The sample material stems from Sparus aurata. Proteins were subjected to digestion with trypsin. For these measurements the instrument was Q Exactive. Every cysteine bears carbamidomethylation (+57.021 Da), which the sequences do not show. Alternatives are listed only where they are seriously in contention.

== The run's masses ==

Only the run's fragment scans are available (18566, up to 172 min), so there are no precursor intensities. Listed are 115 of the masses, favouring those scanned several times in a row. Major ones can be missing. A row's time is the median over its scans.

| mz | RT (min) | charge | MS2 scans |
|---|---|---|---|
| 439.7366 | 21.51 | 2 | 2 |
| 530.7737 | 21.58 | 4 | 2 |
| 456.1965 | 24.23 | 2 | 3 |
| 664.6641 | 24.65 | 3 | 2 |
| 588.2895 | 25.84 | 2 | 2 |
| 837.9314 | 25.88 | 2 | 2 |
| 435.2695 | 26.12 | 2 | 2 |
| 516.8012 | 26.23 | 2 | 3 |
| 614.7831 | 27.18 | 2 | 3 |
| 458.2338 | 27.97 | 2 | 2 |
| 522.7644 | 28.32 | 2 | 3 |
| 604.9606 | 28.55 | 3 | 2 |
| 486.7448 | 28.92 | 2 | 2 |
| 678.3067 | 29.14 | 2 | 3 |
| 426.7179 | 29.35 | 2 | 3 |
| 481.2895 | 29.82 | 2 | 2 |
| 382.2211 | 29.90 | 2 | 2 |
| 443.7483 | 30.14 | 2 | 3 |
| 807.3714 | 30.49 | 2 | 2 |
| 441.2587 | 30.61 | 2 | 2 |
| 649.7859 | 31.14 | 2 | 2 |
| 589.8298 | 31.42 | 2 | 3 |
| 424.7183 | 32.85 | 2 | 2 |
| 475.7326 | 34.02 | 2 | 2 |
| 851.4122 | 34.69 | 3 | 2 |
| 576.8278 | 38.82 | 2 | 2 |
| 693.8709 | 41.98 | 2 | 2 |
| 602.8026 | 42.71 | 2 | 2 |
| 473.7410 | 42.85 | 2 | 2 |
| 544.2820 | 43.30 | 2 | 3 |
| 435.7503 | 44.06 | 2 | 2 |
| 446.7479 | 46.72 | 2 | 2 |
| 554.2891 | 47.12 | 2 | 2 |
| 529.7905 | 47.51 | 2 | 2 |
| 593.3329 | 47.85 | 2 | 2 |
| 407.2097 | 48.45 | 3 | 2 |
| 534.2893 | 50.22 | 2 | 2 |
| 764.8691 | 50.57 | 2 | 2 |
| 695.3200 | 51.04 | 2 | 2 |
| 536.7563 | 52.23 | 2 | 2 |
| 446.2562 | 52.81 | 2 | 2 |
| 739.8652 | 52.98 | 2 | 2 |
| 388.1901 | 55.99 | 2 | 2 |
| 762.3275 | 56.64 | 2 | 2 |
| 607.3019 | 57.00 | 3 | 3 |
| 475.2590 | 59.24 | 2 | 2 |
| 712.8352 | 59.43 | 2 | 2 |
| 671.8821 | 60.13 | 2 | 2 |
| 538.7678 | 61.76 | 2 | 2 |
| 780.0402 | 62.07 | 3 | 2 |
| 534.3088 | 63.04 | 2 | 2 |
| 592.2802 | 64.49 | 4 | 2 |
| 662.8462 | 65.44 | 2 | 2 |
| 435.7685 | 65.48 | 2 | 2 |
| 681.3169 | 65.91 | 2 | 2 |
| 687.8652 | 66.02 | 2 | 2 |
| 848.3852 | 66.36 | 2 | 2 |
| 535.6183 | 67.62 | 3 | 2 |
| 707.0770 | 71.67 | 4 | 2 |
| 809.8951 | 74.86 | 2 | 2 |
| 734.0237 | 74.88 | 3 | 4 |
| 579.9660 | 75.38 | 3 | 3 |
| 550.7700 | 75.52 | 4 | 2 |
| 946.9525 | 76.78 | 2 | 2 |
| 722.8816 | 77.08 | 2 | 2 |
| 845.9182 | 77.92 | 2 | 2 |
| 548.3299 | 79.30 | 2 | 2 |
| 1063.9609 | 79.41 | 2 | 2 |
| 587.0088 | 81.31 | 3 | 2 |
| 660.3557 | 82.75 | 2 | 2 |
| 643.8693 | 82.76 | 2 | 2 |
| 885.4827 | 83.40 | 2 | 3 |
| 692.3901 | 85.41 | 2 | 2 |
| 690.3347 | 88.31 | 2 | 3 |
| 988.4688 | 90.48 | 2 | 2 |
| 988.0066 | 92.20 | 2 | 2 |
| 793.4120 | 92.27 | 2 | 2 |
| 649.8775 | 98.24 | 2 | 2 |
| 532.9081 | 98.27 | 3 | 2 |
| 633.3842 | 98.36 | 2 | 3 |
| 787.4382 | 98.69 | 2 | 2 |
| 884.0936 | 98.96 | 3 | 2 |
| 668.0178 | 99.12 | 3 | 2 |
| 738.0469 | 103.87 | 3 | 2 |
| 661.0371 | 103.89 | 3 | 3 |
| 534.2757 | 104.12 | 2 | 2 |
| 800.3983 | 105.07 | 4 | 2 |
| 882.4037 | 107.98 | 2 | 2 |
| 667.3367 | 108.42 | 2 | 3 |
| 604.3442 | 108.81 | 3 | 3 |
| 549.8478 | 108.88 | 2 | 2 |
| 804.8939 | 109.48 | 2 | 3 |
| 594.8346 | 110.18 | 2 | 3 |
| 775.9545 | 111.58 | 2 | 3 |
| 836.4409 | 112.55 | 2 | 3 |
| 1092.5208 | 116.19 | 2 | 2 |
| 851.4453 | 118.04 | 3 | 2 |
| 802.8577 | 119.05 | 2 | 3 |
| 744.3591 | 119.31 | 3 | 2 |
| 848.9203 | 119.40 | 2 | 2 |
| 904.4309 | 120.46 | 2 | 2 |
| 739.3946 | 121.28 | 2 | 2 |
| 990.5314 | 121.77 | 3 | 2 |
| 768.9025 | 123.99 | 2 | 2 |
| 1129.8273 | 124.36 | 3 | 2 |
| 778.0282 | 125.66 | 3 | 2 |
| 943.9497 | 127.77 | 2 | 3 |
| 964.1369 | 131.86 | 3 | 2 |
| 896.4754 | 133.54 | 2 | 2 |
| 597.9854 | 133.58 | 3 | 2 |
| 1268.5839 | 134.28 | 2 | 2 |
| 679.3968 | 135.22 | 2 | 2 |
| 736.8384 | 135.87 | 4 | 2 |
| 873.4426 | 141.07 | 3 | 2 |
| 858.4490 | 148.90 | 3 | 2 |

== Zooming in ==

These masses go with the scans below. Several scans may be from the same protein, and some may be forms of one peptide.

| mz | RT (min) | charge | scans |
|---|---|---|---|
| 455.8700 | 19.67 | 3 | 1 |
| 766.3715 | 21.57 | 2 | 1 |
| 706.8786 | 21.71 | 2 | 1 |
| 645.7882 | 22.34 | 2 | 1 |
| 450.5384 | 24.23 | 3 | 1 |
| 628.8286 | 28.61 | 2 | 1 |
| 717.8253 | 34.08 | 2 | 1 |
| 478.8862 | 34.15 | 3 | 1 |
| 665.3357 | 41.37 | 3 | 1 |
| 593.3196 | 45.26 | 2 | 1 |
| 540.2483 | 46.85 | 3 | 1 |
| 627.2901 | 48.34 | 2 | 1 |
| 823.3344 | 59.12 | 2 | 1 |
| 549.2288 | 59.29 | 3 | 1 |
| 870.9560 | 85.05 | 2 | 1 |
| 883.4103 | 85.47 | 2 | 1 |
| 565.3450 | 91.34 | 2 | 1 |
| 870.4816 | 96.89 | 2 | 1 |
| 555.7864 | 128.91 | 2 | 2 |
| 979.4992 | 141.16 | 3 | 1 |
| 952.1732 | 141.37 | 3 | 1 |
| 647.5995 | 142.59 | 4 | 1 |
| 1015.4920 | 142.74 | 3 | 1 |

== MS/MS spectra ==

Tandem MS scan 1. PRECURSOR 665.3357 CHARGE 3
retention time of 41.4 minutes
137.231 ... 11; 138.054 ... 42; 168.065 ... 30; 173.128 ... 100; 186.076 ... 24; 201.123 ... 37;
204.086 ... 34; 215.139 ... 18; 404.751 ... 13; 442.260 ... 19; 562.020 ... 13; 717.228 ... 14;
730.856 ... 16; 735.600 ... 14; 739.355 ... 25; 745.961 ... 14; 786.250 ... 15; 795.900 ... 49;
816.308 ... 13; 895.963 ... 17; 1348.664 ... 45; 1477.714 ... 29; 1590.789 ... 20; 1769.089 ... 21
Assignments: none
Best hit: unidentified

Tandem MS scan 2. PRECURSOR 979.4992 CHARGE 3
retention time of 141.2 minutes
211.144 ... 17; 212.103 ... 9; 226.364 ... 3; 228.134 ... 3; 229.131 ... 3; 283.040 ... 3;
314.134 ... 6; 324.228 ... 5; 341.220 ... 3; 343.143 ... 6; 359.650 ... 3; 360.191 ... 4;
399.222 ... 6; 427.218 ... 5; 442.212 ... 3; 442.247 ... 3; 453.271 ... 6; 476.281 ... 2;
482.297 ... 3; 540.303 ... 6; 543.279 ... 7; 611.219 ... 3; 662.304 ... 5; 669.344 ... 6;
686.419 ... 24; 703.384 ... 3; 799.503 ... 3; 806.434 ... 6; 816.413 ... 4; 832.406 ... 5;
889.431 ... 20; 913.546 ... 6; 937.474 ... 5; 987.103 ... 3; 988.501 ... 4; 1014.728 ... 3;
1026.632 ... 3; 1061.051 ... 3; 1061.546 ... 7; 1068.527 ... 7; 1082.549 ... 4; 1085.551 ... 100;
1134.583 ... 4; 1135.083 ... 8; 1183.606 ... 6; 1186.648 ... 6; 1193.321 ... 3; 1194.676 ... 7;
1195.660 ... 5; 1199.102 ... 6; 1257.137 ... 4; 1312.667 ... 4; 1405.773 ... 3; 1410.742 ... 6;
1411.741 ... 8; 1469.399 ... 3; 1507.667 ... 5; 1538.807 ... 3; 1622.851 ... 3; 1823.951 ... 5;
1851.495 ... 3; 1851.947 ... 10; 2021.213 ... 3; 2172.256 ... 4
Assignments: {"662.30": "y5", "832.41": "y7 +GI", "889.43": "y8 +G", "988.50": "y9 +V", "1085.55": "y10 +P", "543.28": "y10++", "1061.05": "y19++", "1134.58": "y20++ +F", "1199.10": "y21++ +E", "314.13": "b3 +TDP", "427.22": "b4 +I", "540.30": "b5 +L", "669.34": "b6 +E", "816.41": "b7 +F", "1410.74": "b12", "1851.95": "b16", "1068.53": "y10-NH3", "399.22": "a4", "1823.95": "a16", "211.14": "internal PI", "212.10": "internal PN", "228.13": "internal IN", "324.23": "internal PIL", "343.14": "internal MPN", "442.21": "internal PNMV", "453.27": "internal PILE", "1061.55": "y19++ M+1", "1135.08": "y20++ M+1", "1411.74": "b12 M+1"}
Best hit: TDPILEFPRPLMPNMVPVGGINCNVR (0.90)
Protein: glucuronosyltransferase (LOC115573261, A0A671YTP2)
Likely co-fragmented peptide: VSGWGNTM(ox)SSVSGDQLQCLNIPILSTR, 3+, precursor 979.48. Ions: y4 476.28, y6 686.42, y7 799.50, y8 913.55, y9 1026.63

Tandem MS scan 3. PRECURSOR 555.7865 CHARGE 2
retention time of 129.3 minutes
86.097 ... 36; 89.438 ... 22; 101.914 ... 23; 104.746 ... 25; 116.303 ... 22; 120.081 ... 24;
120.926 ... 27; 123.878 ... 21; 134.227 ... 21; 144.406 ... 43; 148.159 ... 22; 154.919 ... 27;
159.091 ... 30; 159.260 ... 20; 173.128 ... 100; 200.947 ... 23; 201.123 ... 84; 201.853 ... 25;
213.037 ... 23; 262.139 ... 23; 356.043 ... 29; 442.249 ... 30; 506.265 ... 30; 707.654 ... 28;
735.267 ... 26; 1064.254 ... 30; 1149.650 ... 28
Assignments: {"262.14": "y2 +DK", "506.27": "y4 +LM", "201.12": "b2 +SL", "173.13": "a2", "86.10": "imm. L/I", "120.08": "imm. F", "159.09": "imm. W"}
Best hit: SLAFWLMDK (0.90)
Protein: 1,4-alpha-glucan branching enzyme (GBE1, A0A671V463)

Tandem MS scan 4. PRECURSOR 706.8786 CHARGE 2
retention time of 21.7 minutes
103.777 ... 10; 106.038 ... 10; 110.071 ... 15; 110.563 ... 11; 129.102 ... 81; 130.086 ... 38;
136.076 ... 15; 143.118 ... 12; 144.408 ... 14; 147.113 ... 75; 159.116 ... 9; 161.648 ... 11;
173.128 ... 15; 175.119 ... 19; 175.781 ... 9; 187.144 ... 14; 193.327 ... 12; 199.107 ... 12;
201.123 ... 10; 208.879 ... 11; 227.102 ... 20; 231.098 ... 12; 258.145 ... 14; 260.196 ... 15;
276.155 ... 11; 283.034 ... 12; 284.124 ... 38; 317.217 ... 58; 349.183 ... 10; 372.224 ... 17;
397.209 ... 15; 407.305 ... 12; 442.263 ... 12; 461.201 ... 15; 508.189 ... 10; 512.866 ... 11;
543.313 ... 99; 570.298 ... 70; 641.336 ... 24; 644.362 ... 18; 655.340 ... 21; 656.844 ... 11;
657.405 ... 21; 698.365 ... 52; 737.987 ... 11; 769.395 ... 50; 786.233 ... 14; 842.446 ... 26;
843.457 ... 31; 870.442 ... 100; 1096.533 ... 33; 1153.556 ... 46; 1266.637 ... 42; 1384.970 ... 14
Assignments: {"147.11": "y1 +K", "260.20": "y2 +L", "317.22": "y3 +G", "543.31": "y5 +PE", "644.36": "y6 +T", "843.46": "y8 +AQ", "570.30": "b5", "641.34": "b6 +A", "769.40": "b7 +Q", "870.44": "b8 +T", "1096.53": "b10 +PE", "1153.56": "b11 +G", "1266.64": "b12 +L", "129.10": "y1-H2O", "130.09": "y1-NH3", "842.45": "a8", "698.37": "p-NH3++", "199.11": "internal TP", "227.10": "internal PE", "284.12": "internal PEG", "397.21": "internal PEGL"}
Best hit: RAVQDAQTPEGLK (0.99)
Protein: IQ motif containing GTPase activating protein 2 (IQGAP2, A0A671TM12)

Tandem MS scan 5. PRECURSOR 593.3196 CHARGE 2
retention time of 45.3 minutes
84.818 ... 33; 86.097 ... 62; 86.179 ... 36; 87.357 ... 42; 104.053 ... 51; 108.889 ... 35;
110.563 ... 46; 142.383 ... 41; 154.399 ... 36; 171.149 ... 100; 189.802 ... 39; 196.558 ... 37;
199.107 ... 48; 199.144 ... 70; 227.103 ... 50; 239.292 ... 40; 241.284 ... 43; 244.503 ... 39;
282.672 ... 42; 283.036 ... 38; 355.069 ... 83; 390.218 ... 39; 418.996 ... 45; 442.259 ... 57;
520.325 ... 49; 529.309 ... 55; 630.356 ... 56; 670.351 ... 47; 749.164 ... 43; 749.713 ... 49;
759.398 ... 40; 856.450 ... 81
Assignments: {"529.31": "y5", "630.36": "y6 +T", "759.40": "y7 +E", "856.45": "y8 +P", "199.14": "b2 +VV", "171.15": "a2", "104.05": "imm. M"}
Best hit: VVMPETAPVSR (0.99)
Protein: L-serine deaminase (srr, A0A671YXE8)

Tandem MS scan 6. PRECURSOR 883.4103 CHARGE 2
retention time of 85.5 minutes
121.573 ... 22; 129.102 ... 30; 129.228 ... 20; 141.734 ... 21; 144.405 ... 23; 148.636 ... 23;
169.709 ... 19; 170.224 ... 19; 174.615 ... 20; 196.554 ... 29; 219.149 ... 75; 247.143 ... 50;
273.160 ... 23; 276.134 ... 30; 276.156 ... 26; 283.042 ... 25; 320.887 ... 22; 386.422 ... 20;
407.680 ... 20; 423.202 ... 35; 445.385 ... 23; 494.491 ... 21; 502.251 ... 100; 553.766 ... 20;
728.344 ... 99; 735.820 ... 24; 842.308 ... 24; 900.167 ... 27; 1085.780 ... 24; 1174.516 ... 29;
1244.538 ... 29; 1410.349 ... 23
Assignments: {"276.16": "y2 +EK", "502.25": "y4 +PE", "728.34": "y6 +PE", "1244.54": "y11", "247.14": "b2 +VF", "129.10": "y1-H2O", "219.15": "a2", "423.20": "internal FFQ"}
Best hit: VFFQAACDVPEPEEK (0.90)
Protein: IQ motif containing GTPase activating protein 2 (IQGAP2, A0A671TM12)

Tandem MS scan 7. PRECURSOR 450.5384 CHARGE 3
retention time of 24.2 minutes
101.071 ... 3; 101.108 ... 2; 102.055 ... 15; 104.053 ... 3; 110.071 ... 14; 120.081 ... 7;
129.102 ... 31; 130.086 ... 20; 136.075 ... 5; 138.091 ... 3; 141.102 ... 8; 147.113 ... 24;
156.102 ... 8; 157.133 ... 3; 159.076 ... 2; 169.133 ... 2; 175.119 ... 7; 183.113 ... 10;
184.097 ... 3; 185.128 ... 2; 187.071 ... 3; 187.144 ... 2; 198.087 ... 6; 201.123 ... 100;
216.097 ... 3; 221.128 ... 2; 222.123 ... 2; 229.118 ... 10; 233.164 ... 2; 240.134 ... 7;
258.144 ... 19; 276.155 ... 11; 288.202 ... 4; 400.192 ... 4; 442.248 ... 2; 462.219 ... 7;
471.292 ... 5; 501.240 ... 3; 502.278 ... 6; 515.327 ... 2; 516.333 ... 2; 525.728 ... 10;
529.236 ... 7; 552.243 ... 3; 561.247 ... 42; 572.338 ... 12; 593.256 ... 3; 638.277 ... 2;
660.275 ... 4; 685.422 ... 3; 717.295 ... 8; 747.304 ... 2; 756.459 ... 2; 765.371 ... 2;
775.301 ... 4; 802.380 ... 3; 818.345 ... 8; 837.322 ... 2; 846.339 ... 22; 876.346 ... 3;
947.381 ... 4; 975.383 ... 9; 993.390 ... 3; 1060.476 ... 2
Assignments: {"147.11": "y1 +K", "276.16": "y2 +E", "462.22": "y4 +GE", "593.26": "y5 +M", "837.32": "y7 +DE", "525.73": "y9++ +GR", "561.25": "y10++ +A", "229.12": "b2 +DL", "129.10": "y1-H2O", "130.09": "y1-NH3", "258.14": "y2-H2O", "552.24": "y10-H2O++", "201.12": "a2", "157.13": "internal LA-CO", "159.08": "internal GE-CO", "185.13": "internal LA", "187.07": "internal GE", "400.19": "internal AGRD", "101.11": "imm. K", "102.06": "imm. E", "104.05": "imm. M"}
Best hit: DLAGRDEMGEEK (0.99)
Protein: Myosin-9 (MYH9, A0A671YF98)

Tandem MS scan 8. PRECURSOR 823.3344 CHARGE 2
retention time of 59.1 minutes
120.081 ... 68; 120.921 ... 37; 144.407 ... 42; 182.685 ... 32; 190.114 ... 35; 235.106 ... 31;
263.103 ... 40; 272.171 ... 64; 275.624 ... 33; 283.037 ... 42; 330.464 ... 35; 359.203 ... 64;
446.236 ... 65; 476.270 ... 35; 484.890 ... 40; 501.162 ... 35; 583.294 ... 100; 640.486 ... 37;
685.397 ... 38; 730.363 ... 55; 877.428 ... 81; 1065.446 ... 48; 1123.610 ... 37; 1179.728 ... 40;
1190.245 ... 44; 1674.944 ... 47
Assignments: {"272.17": "y2 +PR", "359.20": "y3 +S", "446.24": "y4 +S", "583.29": "y5 +H", "730.36": "y6 +F", "877.43": "y7 +F", "263.10": "b2 +FD", "235.11": "a2", "120.08": "imm. F"}
Best hit: FDGSDSCFFHSSPR (0.90)
Protein: 1,4-alpha-glucan branching enzyme (GBE1, A0A671V463)

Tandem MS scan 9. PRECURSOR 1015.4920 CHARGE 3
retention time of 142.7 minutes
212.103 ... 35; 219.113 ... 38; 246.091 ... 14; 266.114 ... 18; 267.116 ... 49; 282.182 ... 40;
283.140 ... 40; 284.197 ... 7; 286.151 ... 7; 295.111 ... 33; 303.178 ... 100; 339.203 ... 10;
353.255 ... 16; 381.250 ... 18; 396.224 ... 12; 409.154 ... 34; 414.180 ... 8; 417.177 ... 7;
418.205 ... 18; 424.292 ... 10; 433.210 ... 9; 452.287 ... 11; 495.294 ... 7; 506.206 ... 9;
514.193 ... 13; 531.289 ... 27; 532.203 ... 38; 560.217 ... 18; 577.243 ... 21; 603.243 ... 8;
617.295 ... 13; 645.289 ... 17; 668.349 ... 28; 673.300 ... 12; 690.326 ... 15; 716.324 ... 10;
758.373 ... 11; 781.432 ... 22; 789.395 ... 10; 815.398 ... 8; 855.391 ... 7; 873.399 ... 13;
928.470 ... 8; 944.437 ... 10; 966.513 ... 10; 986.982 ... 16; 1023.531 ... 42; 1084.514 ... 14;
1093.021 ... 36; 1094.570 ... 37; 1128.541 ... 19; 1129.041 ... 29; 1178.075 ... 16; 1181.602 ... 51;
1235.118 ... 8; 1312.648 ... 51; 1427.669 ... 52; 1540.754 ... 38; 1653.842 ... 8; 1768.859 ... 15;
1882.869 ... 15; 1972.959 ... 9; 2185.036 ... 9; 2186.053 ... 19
Assignments: {"303.18": "y2 +QR", "418.21": "y3 +D", "531.29": "y4 +L", "668.35": "y5 +H", "781.43": "y6 +L", "966.51": "y8 +GQ", "1023.53": "y9 +G", "1094.57": "y10 +A", "1181.60": "y11 +S", "1312.65": "y12 +M", "1427.67": "y13 +D", "1540.75": "y14 +I", "1653.84": "y15 +I", "1768.86": "y16 +D", "1972.96": "y18 +GF", "986.98": "y18++", "2185.04": "y20 +PD", "1093.02": "y20++", "1128.54": "y21++ +A", "1178.08": "y22++ +V", "295.11": "b2 +YM", "409.15": "b3 +N", "506.21": "b4 +P", "577.24": "b5 +A", "690.33": "b6 +I", "789.40": "b7 +V", "286.15": "y2-NH3", "1084.51": "y20-NH3++", "560.22": "b5-NH3", "673.30": "b6-NH3", "267.12": "a2", "212.10": "internal NP", "246.09": "internal MN", "282.18": "internal PAI", "283.14": "internal NPA", "284.20": "internal AIV", "381.25": "internal PAIV", "396.22": "internal NPAI", "414.18": "internal MNPA", "417.18": "internal PDGF", "433.21": "internal GFDI", "452.29": "internal PAIVA", "532.20": "internal PDGFD", "645.29": "internal PDGFDI", "1129.04": "y21++ M+1", "2186.05": "y20 M+1"}
Best hit: YMNPAIVAPDGFDIIDMSAGGQLHLDQR (0.99)
Protein: IQ motif containing GTPase activating protein 2 (IQGAP2, A0A671TM12)

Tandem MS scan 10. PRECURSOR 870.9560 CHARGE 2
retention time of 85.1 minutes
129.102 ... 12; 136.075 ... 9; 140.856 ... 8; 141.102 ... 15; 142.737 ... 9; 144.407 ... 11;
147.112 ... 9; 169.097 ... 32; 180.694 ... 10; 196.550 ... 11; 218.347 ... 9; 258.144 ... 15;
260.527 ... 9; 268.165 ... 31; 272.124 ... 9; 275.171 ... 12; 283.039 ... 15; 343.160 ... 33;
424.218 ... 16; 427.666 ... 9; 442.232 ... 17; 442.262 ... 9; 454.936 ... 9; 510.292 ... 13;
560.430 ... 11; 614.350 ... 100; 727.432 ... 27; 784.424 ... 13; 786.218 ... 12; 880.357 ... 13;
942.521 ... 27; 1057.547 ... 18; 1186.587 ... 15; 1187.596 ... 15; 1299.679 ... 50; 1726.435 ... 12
Assignments: {"147.11": "y1 +K", "275.17": "y2 +Q", "614.35": "y5 +PLE", "727.43": "y6 +L", "942.52": "y8 +SQ", "1057.55": "y9 +D", "1186.59": "y10 +E", "1299.68": "y11 +L", "272.12": "b3 +SSP", "343.16": "b4 +A", "442.23": "b5 +V", "129.10": "y1-H2O", "258.14": "y2-NH3", "424.22": "b5-H2O", "141.10": "internal PA-CO", "169.10": "internal PA", "268.17": "internal PAV", "510.29": "internal PAVLE", "1187.60": "y10 M+1"}
Best hit: SSPAVLEDSQLPLEQK (0.99)
Protein: IQ motif containing GTPase activating protein 2 (IQGAP2, A0A671TM12)

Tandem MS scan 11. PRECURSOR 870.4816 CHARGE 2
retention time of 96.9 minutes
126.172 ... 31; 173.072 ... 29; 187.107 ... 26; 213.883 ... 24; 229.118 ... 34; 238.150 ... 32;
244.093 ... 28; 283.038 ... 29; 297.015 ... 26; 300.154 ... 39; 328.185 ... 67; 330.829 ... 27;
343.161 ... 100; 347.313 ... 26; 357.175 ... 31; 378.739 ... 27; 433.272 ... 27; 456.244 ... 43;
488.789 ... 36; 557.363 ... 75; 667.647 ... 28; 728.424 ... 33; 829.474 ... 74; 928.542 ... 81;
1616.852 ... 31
Assignments: {"557.36": "y5", "728.42": "y7 +GN", "829.47": "y8 +T", "928.54": "y9 +V", "343.16": "b3 +VDQ", "456.24": "b4 +I", "187.11": "a2", "229.12": "internal DI", "244.09": "internal DQ", "328.19": "internal DIV", "357.18": "internal DQI"}
Best hit: VDQIQDIVTGNPTVIK (0.90)
Protein: IQ motif containing GTPase activating protein 2 (IQGAP2, A0A671TM12)

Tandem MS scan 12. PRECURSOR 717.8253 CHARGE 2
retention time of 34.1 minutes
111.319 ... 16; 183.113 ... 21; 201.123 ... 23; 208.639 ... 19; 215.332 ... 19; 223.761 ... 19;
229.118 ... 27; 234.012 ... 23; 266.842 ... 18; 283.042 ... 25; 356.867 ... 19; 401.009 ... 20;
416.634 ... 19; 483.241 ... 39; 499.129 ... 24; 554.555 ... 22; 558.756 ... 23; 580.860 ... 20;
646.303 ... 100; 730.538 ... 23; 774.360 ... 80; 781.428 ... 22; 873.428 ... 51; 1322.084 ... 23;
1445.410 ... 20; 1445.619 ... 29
Assignments: {"483.24": "y5", "646.30": "y6 +Y", "774.36": "y7 +Q", "873.43": "y8 +V", "229.12": "b2 +LD", "201.12": "a2"}
Best hit: LDSDMVQYGGHGR (0.90)
Protein: 1,4-alpha-glucan branching enzyme (GBE1, A0A671V463)

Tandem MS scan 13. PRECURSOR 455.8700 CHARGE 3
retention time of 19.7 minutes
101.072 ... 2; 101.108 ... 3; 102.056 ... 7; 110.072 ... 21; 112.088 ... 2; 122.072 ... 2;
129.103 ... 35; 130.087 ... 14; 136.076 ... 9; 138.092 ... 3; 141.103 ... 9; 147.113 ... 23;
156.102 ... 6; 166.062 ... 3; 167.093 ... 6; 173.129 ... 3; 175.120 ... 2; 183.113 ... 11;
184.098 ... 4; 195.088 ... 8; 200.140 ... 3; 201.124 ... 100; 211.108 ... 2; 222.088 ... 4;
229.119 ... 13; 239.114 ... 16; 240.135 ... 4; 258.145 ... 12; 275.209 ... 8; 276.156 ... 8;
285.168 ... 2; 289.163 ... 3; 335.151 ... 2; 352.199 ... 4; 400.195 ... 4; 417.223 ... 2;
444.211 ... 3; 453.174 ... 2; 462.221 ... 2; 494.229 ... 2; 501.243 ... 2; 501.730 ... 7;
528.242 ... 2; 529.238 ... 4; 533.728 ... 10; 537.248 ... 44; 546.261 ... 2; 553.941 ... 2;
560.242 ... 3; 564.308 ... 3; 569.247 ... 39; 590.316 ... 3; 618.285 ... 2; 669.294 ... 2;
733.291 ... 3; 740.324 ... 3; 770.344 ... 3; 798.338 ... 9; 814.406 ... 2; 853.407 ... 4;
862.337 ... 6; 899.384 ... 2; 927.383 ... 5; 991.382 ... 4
Compared with scan 7, this peptide measures about 15.99 Da heavier. Shared peaks include that scan's b2, y1, y2 and y4. Moved by the same mass, divided by the ion's charge: that scan's y9++ to 533.73, y10++ to 569.25.
Assignments: {"147.11": "y1 +K", "276.16": "y2 +E", "462.22": "y4 +GE", "533.73": "y9++", "569.25": "y10++ +A", "229.12": "b2 +DL", "129.10": "y1-H2O", "130.09": "y1-NH3", "258.15": "y2-H2O", "444.21": "y4-H2O", "501.73": "y9-CH4SO++", "537.25": "y10-CH4SO++", "560.24": "y10-H2O++", "211.11": "b2-H2O", "740.32": "b7-NH3", "201.12": "a2", "285.17": "internal AGR", "400.20": "internal AGRD", "101.11": "imm. K", "102.06": "imm. E", "112.09": "imm. R-NH3"}
Best hit: DLAGRDEM(ox)GEEK (0.90)
Protein: Myosin-9 (MYH9, A0A671YF98)

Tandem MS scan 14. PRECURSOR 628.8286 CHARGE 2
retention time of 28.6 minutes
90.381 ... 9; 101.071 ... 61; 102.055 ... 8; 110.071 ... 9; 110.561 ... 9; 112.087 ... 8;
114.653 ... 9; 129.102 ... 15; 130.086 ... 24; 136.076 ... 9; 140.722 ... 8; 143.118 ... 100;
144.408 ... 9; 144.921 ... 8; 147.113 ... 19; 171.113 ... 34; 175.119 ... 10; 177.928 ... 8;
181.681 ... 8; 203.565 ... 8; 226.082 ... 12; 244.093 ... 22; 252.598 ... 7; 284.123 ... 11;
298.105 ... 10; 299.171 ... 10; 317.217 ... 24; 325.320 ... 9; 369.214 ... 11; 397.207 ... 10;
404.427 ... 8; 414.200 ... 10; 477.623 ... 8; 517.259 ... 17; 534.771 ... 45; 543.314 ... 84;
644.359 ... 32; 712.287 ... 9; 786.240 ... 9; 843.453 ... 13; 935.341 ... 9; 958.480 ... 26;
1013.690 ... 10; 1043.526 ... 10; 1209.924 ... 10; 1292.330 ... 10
Relative to scan 4, this peptide measures about 156.10 Da lighter. The peaks in common include scan 4's y1, y3, y5, y6 and y8. Shifted by that mass: scan 4's b5 to 414.20 (b4 here).
Assignments: {"147.11": "y1 +K", "317.22": "y3 +GL", "543.31": "y5 +PE", "644.36": "y6 +T", "843.45": "y8 +AQ", "958.48": "y9 +D", "171.11": "b2 +AV", "299.17": "b3 +Q", "414.20": "b4 +D", "129.10": "y1-H2O", "130.09": "y1-NH3", "534.77": "y10-H2O++", "143.12": "a2", "244.09": "internal QD", "284.12": "internal PEG", "397.21": "internal PEGL", "101.07": "imm. Q", "102.06": "imm. E"}
Best hit: AVQDAQTPEGLK (0.99)
Protein: IQ motif containing GTPase activating protein 2 (IQGAP2, A0A671TM12)

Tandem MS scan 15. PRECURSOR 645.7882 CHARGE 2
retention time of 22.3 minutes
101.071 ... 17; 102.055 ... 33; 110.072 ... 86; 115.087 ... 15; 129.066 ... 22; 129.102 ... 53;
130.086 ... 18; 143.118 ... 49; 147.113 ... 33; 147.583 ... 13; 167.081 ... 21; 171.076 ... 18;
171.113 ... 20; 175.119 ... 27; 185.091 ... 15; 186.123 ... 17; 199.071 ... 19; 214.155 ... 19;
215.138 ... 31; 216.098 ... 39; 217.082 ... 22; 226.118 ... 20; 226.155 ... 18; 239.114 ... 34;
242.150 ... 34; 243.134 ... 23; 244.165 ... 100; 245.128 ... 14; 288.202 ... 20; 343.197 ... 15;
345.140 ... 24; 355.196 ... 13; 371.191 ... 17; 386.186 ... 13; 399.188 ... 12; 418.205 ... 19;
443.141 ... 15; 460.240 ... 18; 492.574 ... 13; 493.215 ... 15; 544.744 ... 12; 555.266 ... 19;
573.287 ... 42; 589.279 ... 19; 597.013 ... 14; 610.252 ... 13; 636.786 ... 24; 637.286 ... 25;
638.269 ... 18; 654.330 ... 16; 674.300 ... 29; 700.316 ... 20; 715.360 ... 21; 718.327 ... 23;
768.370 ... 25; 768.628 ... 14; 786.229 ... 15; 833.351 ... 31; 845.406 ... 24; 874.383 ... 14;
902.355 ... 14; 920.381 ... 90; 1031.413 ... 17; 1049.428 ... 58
Assignments: {"147.11": "y1 +K", "244.17": "y2 +P", "460.24": "y4 +SE", "589.28": "y5 +E", "718.33": "y6 +E", "833.35": "y7 +D", "920.38": "y8 +S", "1049.43": "y9 +E", "129.07": "b2 +AG", "242.15": "b3 +I", "371.19": "b4 +E", "129.10": "y1-H2O", "130.09": "y1-NH3", "226.16": "y2-H2O", "355.20": "y3-H2O", "700.32": "y6-H2O", "1031.41": "y9-H2O", "101.07": "a2", "214.16": "a3", "343.20": "a4", "636.79": "p-H2O++", "102.06": "imm. E", "637.29": "p-H2O++ M+1"}
Best hit: AGIESDEESEPK (0.99)
Protein: Myosin-9 (MYH9, A0A671YF98)

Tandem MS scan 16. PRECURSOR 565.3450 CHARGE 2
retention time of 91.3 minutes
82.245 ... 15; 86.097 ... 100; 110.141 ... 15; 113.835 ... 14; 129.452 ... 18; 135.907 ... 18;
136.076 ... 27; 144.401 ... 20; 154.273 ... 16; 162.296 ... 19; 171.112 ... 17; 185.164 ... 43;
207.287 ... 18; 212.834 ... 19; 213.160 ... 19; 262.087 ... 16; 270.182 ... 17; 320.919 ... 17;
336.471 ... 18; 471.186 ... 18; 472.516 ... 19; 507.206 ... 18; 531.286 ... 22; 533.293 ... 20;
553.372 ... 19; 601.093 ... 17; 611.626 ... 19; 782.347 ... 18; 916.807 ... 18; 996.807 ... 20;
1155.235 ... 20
Assignments: {"533.29": "y5", "213.16": "b2 +VI", "270.18": "b3 +G", "185.16": "a2", "86.10": "imm. L/I"}
Best hit: VIGTLLGTIDK (0.90)
Protein: Eukaryotic translation initiation factor 3 subunit F (EIF3F, A0A671UPF0)

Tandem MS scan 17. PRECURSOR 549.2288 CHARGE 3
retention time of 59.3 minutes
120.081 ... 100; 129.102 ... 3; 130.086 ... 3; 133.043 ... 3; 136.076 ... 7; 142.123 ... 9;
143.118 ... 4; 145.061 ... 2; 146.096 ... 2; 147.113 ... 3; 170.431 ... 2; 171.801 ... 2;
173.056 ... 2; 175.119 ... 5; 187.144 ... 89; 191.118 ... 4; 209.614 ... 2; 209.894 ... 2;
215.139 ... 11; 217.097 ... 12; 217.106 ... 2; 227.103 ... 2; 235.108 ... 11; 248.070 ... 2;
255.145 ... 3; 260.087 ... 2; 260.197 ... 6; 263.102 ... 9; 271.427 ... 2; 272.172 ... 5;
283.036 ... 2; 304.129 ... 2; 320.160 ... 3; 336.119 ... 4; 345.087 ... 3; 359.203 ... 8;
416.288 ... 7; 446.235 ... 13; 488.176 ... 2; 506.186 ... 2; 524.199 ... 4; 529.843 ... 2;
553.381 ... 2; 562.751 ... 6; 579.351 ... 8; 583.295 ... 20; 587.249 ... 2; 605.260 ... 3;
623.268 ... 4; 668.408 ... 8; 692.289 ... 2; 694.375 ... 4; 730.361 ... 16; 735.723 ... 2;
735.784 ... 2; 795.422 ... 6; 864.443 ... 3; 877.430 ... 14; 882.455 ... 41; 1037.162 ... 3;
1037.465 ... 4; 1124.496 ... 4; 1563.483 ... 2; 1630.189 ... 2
The same neutral mass as scan 8, in a different charge state and at about the same time. Shared peaks include that scan's b2, y2, y3, y4, y5, y6 and y7.
Assignments: {"175.12": "y1 +R", "272.17": "y2 +P", "359.20": "y3 +S", "446.24": "y4 +S", "583.30": "y5 +H", "730.36": "y6 +F", "877.43": "y7 +F", "1037.47": "y8 +C", "1124.50": "y9 +S", "562.75": "y9++", "692.29": "y12++ +GSD", "263.10": "b2 +FD", "255.15": "y2-NH3", "235.11": "a2", "145.06": "internal GS", "173.06": "internal DG", "248.07": "internal SC", "260.09": "internal DGS", "120.08": "imm. F", "133.04": "imm. C(cam)"}
Best hit: FDGSDSCFFHSSPR (0.99)
Protein: 1,4-alpha-glucan branching enzyme (GBE1, A0A671V463)

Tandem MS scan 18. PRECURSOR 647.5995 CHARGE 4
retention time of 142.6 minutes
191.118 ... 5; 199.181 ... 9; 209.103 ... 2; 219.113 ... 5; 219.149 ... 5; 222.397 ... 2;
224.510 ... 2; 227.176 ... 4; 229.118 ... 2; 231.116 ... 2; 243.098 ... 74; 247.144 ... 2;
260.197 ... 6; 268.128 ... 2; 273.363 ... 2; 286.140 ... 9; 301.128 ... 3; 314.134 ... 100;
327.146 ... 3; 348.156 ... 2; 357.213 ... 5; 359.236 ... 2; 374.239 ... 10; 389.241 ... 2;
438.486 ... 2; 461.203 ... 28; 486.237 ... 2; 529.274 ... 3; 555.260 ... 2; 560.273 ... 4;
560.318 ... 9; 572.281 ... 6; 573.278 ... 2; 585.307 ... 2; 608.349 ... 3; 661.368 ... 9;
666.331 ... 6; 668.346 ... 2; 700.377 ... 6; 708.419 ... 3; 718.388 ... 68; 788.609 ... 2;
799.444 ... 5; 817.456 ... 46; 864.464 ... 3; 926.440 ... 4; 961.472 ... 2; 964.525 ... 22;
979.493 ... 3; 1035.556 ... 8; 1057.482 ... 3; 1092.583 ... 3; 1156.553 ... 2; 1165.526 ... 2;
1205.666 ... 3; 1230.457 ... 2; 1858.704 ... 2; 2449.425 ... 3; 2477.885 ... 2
Assignments: {"529.27": "y5", "666.33": "y6 +H", "864.46": "y8 +VV", "979.49": "y9 +D", "1092.58": "y10 +L", "1205.67": "y11 +L", "718.39": "y13++ +MV", "227.18": "b2 +LL", "961.47": "y9-H2O", "199.18": "a2"}
Best hit: LLIDTAHSMGIMVLLDVVHSHASK (0.90)
Protein: 1,4-alpha-glucan branching enzyme (GBE1, A0A671V463)

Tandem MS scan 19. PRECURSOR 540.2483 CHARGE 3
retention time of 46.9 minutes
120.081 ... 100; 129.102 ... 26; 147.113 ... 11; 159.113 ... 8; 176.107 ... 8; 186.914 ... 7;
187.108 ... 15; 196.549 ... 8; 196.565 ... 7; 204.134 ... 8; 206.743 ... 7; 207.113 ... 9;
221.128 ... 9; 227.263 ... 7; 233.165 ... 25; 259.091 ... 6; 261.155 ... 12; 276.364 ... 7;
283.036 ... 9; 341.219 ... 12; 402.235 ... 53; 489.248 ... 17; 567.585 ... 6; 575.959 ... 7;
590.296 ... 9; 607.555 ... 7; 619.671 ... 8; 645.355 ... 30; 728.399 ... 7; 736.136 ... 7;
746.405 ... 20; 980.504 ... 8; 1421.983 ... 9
Assignments: {"147.11": "y1 +K", "489.25": "y4 +PMN", "590.30": "y5 +T", "261.16": "b2 +LF", "129.10": "y1-H2O", "233.17": "a2", "120.08": "imm. F"}
Best hit: LFEGENAHMTPMNK (0.90)
Protein: IQ motif containing GTPase activating protein 2 (IQGAP2, A0A671TM12)
Likely co-fragmented peptide: VSFTGSVPTGK, 2+, precursor 540.29. Ions: b2 187.11, y2 204.13, y4 402.24, y7 645.36, y8 746.41, y10 980.50

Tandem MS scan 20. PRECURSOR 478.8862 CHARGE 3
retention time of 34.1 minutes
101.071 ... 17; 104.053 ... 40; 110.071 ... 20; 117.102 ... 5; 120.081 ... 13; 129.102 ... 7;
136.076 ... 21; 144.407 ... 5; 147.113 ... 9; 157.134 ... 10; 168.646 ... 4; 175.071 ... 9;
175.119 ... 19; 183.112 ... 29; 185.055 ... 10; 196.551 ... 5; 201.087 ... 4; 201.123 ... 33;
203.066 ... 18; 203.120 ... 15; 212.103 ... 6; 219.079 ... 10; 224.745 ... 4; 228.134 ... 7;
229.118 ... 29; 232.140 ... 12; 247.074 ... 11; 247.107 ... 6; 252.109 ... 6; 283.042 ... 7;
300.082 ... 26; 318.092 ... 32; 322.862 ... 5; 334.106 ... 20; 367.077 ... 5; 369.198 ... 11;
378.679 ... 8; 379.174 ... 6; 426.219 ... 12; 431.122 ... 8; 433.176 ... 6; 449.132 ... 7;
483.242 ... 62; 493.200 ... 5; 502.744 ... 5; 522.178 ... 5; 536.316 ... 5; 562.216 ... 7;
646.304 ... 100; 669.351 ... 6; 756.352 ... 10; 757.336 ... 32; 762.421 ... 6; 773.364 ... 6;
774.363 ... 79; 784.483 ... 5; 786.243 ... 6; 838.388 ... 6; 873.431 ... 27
Same neutral mass as scan 12, in a different charge state and at about the same time. The peaks in common include that scan's b2, y5, y6, y7 and y8.
Assignments: {"175.12": "y1 +R", "232.14": "y2 +G", "369.20": "y3 +H", "426.22": "y4 +G", "483.24": "y5 +G", "646.30": "y6 +Y", "774.36": "y7 +Q", "873.43": "y8 +V", "502.74": "y9++ +M", "229.12": "b2 +LD", "562.22": "b5 +SDM", "757.34": "y7-NH3", "379.17": "y7-NH3++", "201.12": "a2", "175.07": "internal DS-CO", "185.06": "internal DS-H2O", "203.07": "internal DS", "219.08": "internal DM-CO", "228.13": "internal VQ", "247.07": "internal DM", "252.11": "internal GGH", "300.08": "internal DSD-H2O", "318.09": "internal DSD", "334.11": "internal SDM", "433.18": "internal SDMV", "449.13": "internal DSDM", "101.07": "imm. Q", "104.05": "imm. M", "110.07": "imm. H", "136.08": "imm. Y"}
Best hit: LDSDMVQYGGHGR (0.99)
Protein: 1,4-alpha-glucan branching enzyme (GBE1, A0A671V463)

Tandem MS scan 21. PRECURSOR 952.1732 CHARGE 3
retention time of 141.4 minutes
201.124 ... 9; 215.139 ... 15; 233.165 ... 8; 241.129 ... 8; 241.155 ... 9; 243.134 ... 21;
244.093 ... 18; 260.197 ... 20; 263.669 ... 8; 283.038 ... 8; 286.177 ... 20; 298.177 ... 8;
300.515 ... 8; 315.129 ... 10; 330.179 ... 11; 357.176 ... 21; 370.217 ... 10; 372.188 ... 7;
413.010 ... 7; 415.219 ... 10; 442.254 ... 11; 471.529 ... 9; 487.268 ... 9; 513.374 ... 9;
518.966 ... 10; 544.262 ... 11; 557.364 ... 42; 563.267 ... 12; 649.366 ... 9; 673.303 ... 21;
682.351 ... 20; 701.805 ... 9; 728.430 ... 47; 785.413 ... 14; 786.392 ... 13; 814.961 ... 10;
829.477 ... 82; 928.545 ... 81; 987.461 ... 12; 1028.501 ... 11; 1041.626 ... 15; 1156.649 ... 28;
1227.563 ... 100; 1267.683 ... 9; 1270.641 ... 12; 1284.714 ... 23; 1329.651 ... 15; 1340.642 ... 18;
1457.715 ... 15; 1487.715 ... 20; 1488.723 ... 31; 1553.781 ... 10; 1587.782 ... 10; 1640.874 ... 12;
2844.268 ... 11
Relative to scan 11, the neutral mass is about 1114.55 Da heavier. Recurring here: that scan's y5, y7, y8 and y9. Moved by the same mass: that scan's b3 to 1457.72 (b13 here).
Assignments: {"260.20": "y2 +IK", "557.36": "y5 +PTV", "728.43": "y7 +GN", "829.48": "y8 +T", "928.55": "y9 +V", "1041.63": "y10 +I", "1156.65": "y11 +D", "1284.71": "y12 +Q", "1640.87": "y15 +DQI", "286.18": "b3 +TAL", "415.22": "b4 +E", "544.26": "b5 +E", "673.30": "b6 +E", "786.39": "b7 +I", "987.46": "b9 +NS", "1329.65": "b12 +KVD", "1457.72": "b13 +Q", "1267.68": "y12-NH3", "1553.78": "b14-NH3", "201.12": "internal VT", "215.14": "internal LE-CO", "243.13": "internal LE", "244.09": "internal DQ", "298.18": "internal PTV", "330.18": "internal NSK", "357.18": "internal EIN", "372.19": "internal VTGN"}
Best hit: TALEEEINSKVDQIQDIVTGNPTVIK (0.98)
Protein: IQ motif containing GTPase activating protein 2 (IQGAP2, A0A671TM12)

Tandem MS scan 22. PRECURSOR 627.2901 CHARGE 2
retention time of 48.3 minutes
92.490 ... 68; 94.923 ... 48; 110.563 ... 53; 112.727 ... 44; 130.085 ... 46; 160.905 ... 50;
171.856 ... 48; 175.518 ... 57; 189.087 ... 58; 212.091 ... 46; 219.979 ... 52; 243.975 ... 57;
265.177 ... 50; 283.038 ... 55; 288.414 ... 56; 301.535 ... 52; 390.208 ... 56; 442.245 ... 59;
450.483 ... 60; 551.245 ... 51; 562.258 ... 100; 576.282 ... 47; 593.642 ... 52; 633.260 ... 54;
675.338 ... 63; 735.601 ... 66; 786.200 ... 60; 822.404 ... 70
Assignments: {"390.21": "y4", "562.26": "y6 +GD", "675.34": "y7 +I", "822.40": "y8 +F", "189.09": "a2"}
Best hit: DTNTFIGDSAGR (0.90)
Protein: Ribonuclease-like (LOC115568461, A0A671XXQ4)

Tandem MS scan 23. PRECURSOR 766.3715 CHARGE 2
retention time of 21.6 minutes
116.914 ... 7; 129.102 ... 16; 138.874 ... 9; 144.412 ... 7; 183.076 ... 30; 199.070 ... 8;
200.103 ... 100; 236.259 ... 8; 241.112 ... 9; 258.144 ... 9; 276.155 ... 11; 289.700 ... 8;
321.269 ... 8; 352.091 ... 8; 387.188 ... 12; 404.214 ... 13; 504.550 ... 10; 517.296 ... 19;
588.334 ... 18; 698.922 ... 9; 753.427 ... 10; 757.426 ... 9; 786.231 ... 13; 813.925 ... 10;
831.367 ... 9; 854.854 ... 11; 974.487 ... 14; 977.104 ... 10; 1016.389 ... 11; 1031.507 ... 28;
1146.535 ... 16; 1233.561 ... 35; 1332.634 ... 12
Assignments: {"276.16": "y2 +EK", "404.21": "y3 +Q", "517.30": "y4 +L", "588.33": "y5 +A", "974.49": "y9", "1031.51": "y10 +G", "1146.54": "y11 +D", "1233.56": "y12 +S", "1332.63": "y13 +V", "200.10": "b2 +AQ", "129.10": "y1-H2O", "258.14": "y2-H2O", "387.19": "y3-NH3", "183.08": "b2-NH3"}
Best hit: AQVSDGGNSQALQEK (0.99)
Protein: Golgin A3 (GOLGA3, A0A671TGZ9)

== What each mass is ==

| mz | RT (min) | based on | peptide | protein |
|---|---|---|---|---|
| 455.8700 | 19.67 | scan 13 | DLAGRDEM(ox)GEEK | MYH9 |
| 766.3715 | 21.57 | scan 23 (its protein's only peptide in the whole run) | AQVSDGGNSQALQEK | GOLGA3 (rests on one peptide) |
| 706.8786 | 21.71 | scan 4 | RAVQDAQTPEGLK | IQGAP2 |
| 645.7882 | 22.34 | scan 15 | AGIESDEESEPK | MYH9 |
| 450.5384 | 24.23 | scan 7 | DLAGRDEMGEEK | MYH9 |
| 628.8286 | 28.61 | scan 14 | AVQDAQTPEGLK | IQGAP2 |
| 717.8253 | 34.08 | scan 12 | LDSDMVQYGGHGR | GBE1 |
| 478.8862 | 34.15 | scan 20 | LDSDMVQYGGHGR | GBE1 |
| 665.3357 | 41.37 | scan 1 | unassigned | - |
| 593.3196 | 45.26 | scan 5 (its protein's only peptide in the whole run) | VVMPETAPVSR | srr (rests on one peptide) |
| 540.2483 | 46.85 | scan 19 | LFEGENAHMTPMNK | IQGAP2 |
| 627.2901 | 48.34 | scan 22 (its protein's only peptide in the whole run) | DTNTFIGDSAGR | Ribonuclease-like (A0A671XXQ4) (rests on one peptide) |
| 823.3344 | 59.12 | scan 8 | FDGSDSCFFHSSPR | GBE1 |
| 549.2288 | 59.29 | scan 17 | FDGSDSCFFHSSPR | GBE1 |
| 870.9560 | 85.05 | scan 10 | SSPAVLEDSQLPLEQK | IQGAP2 |
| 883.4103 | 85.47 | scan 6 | VFFQAACDVPEPEEK | IQGAP2 |
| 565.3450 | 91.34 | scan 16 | VIGTLLGTIDK | EIF3F |
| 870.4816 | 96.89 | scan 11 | VDQIQDIVTGNPTVIK | IQGAP2 |
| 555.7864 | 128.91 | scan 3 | SLAFWLMDK | GBE1 |
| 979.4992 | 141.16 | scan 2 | TDPILEFPRPLMPNMVPVGGINCNVR | glucuronosyltransferase (A0A671YTP2) |
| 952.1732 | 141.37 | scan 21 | TALEEEINSKVDQIQDIVTGNPTVIK | IQGAP2 |
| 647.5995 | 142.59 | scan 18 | LLIDTAHSMGIMVLLDVVHSHASK | GBE1 |
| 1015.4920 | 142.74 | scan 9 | YMNPAIVAPDGFDIIDMSAGGQLHLDQR | IQGAP2 |

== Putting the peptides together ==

- Scans 3, 8, 12, 17, 18 and 20: 4 peptides of 1,4-alpha-glucan branching enzyme (GBE1, A0A671V463). These scans cover residues 256-279, 288-301, 474-482 and 635-647 of its 689 residues.
- Scans 4, 6, 9, 10, 11, 14, 19 and 21: 8 peptides of IQ motif containing GTPase activating protein 2 (IQGAP2, A0A671TM12). These scans cover residues 1030-1055, 1197-1224, 1242-1255, 1266-1280 and 1431-1459 of its 1662 residues.
- Scans 7, 13 and 15: 2 peptides of Myosin-9 (MYH9, A0A671YF98). These scans cover residues 1576-1587 and 1941-1952 of its 1961 residues.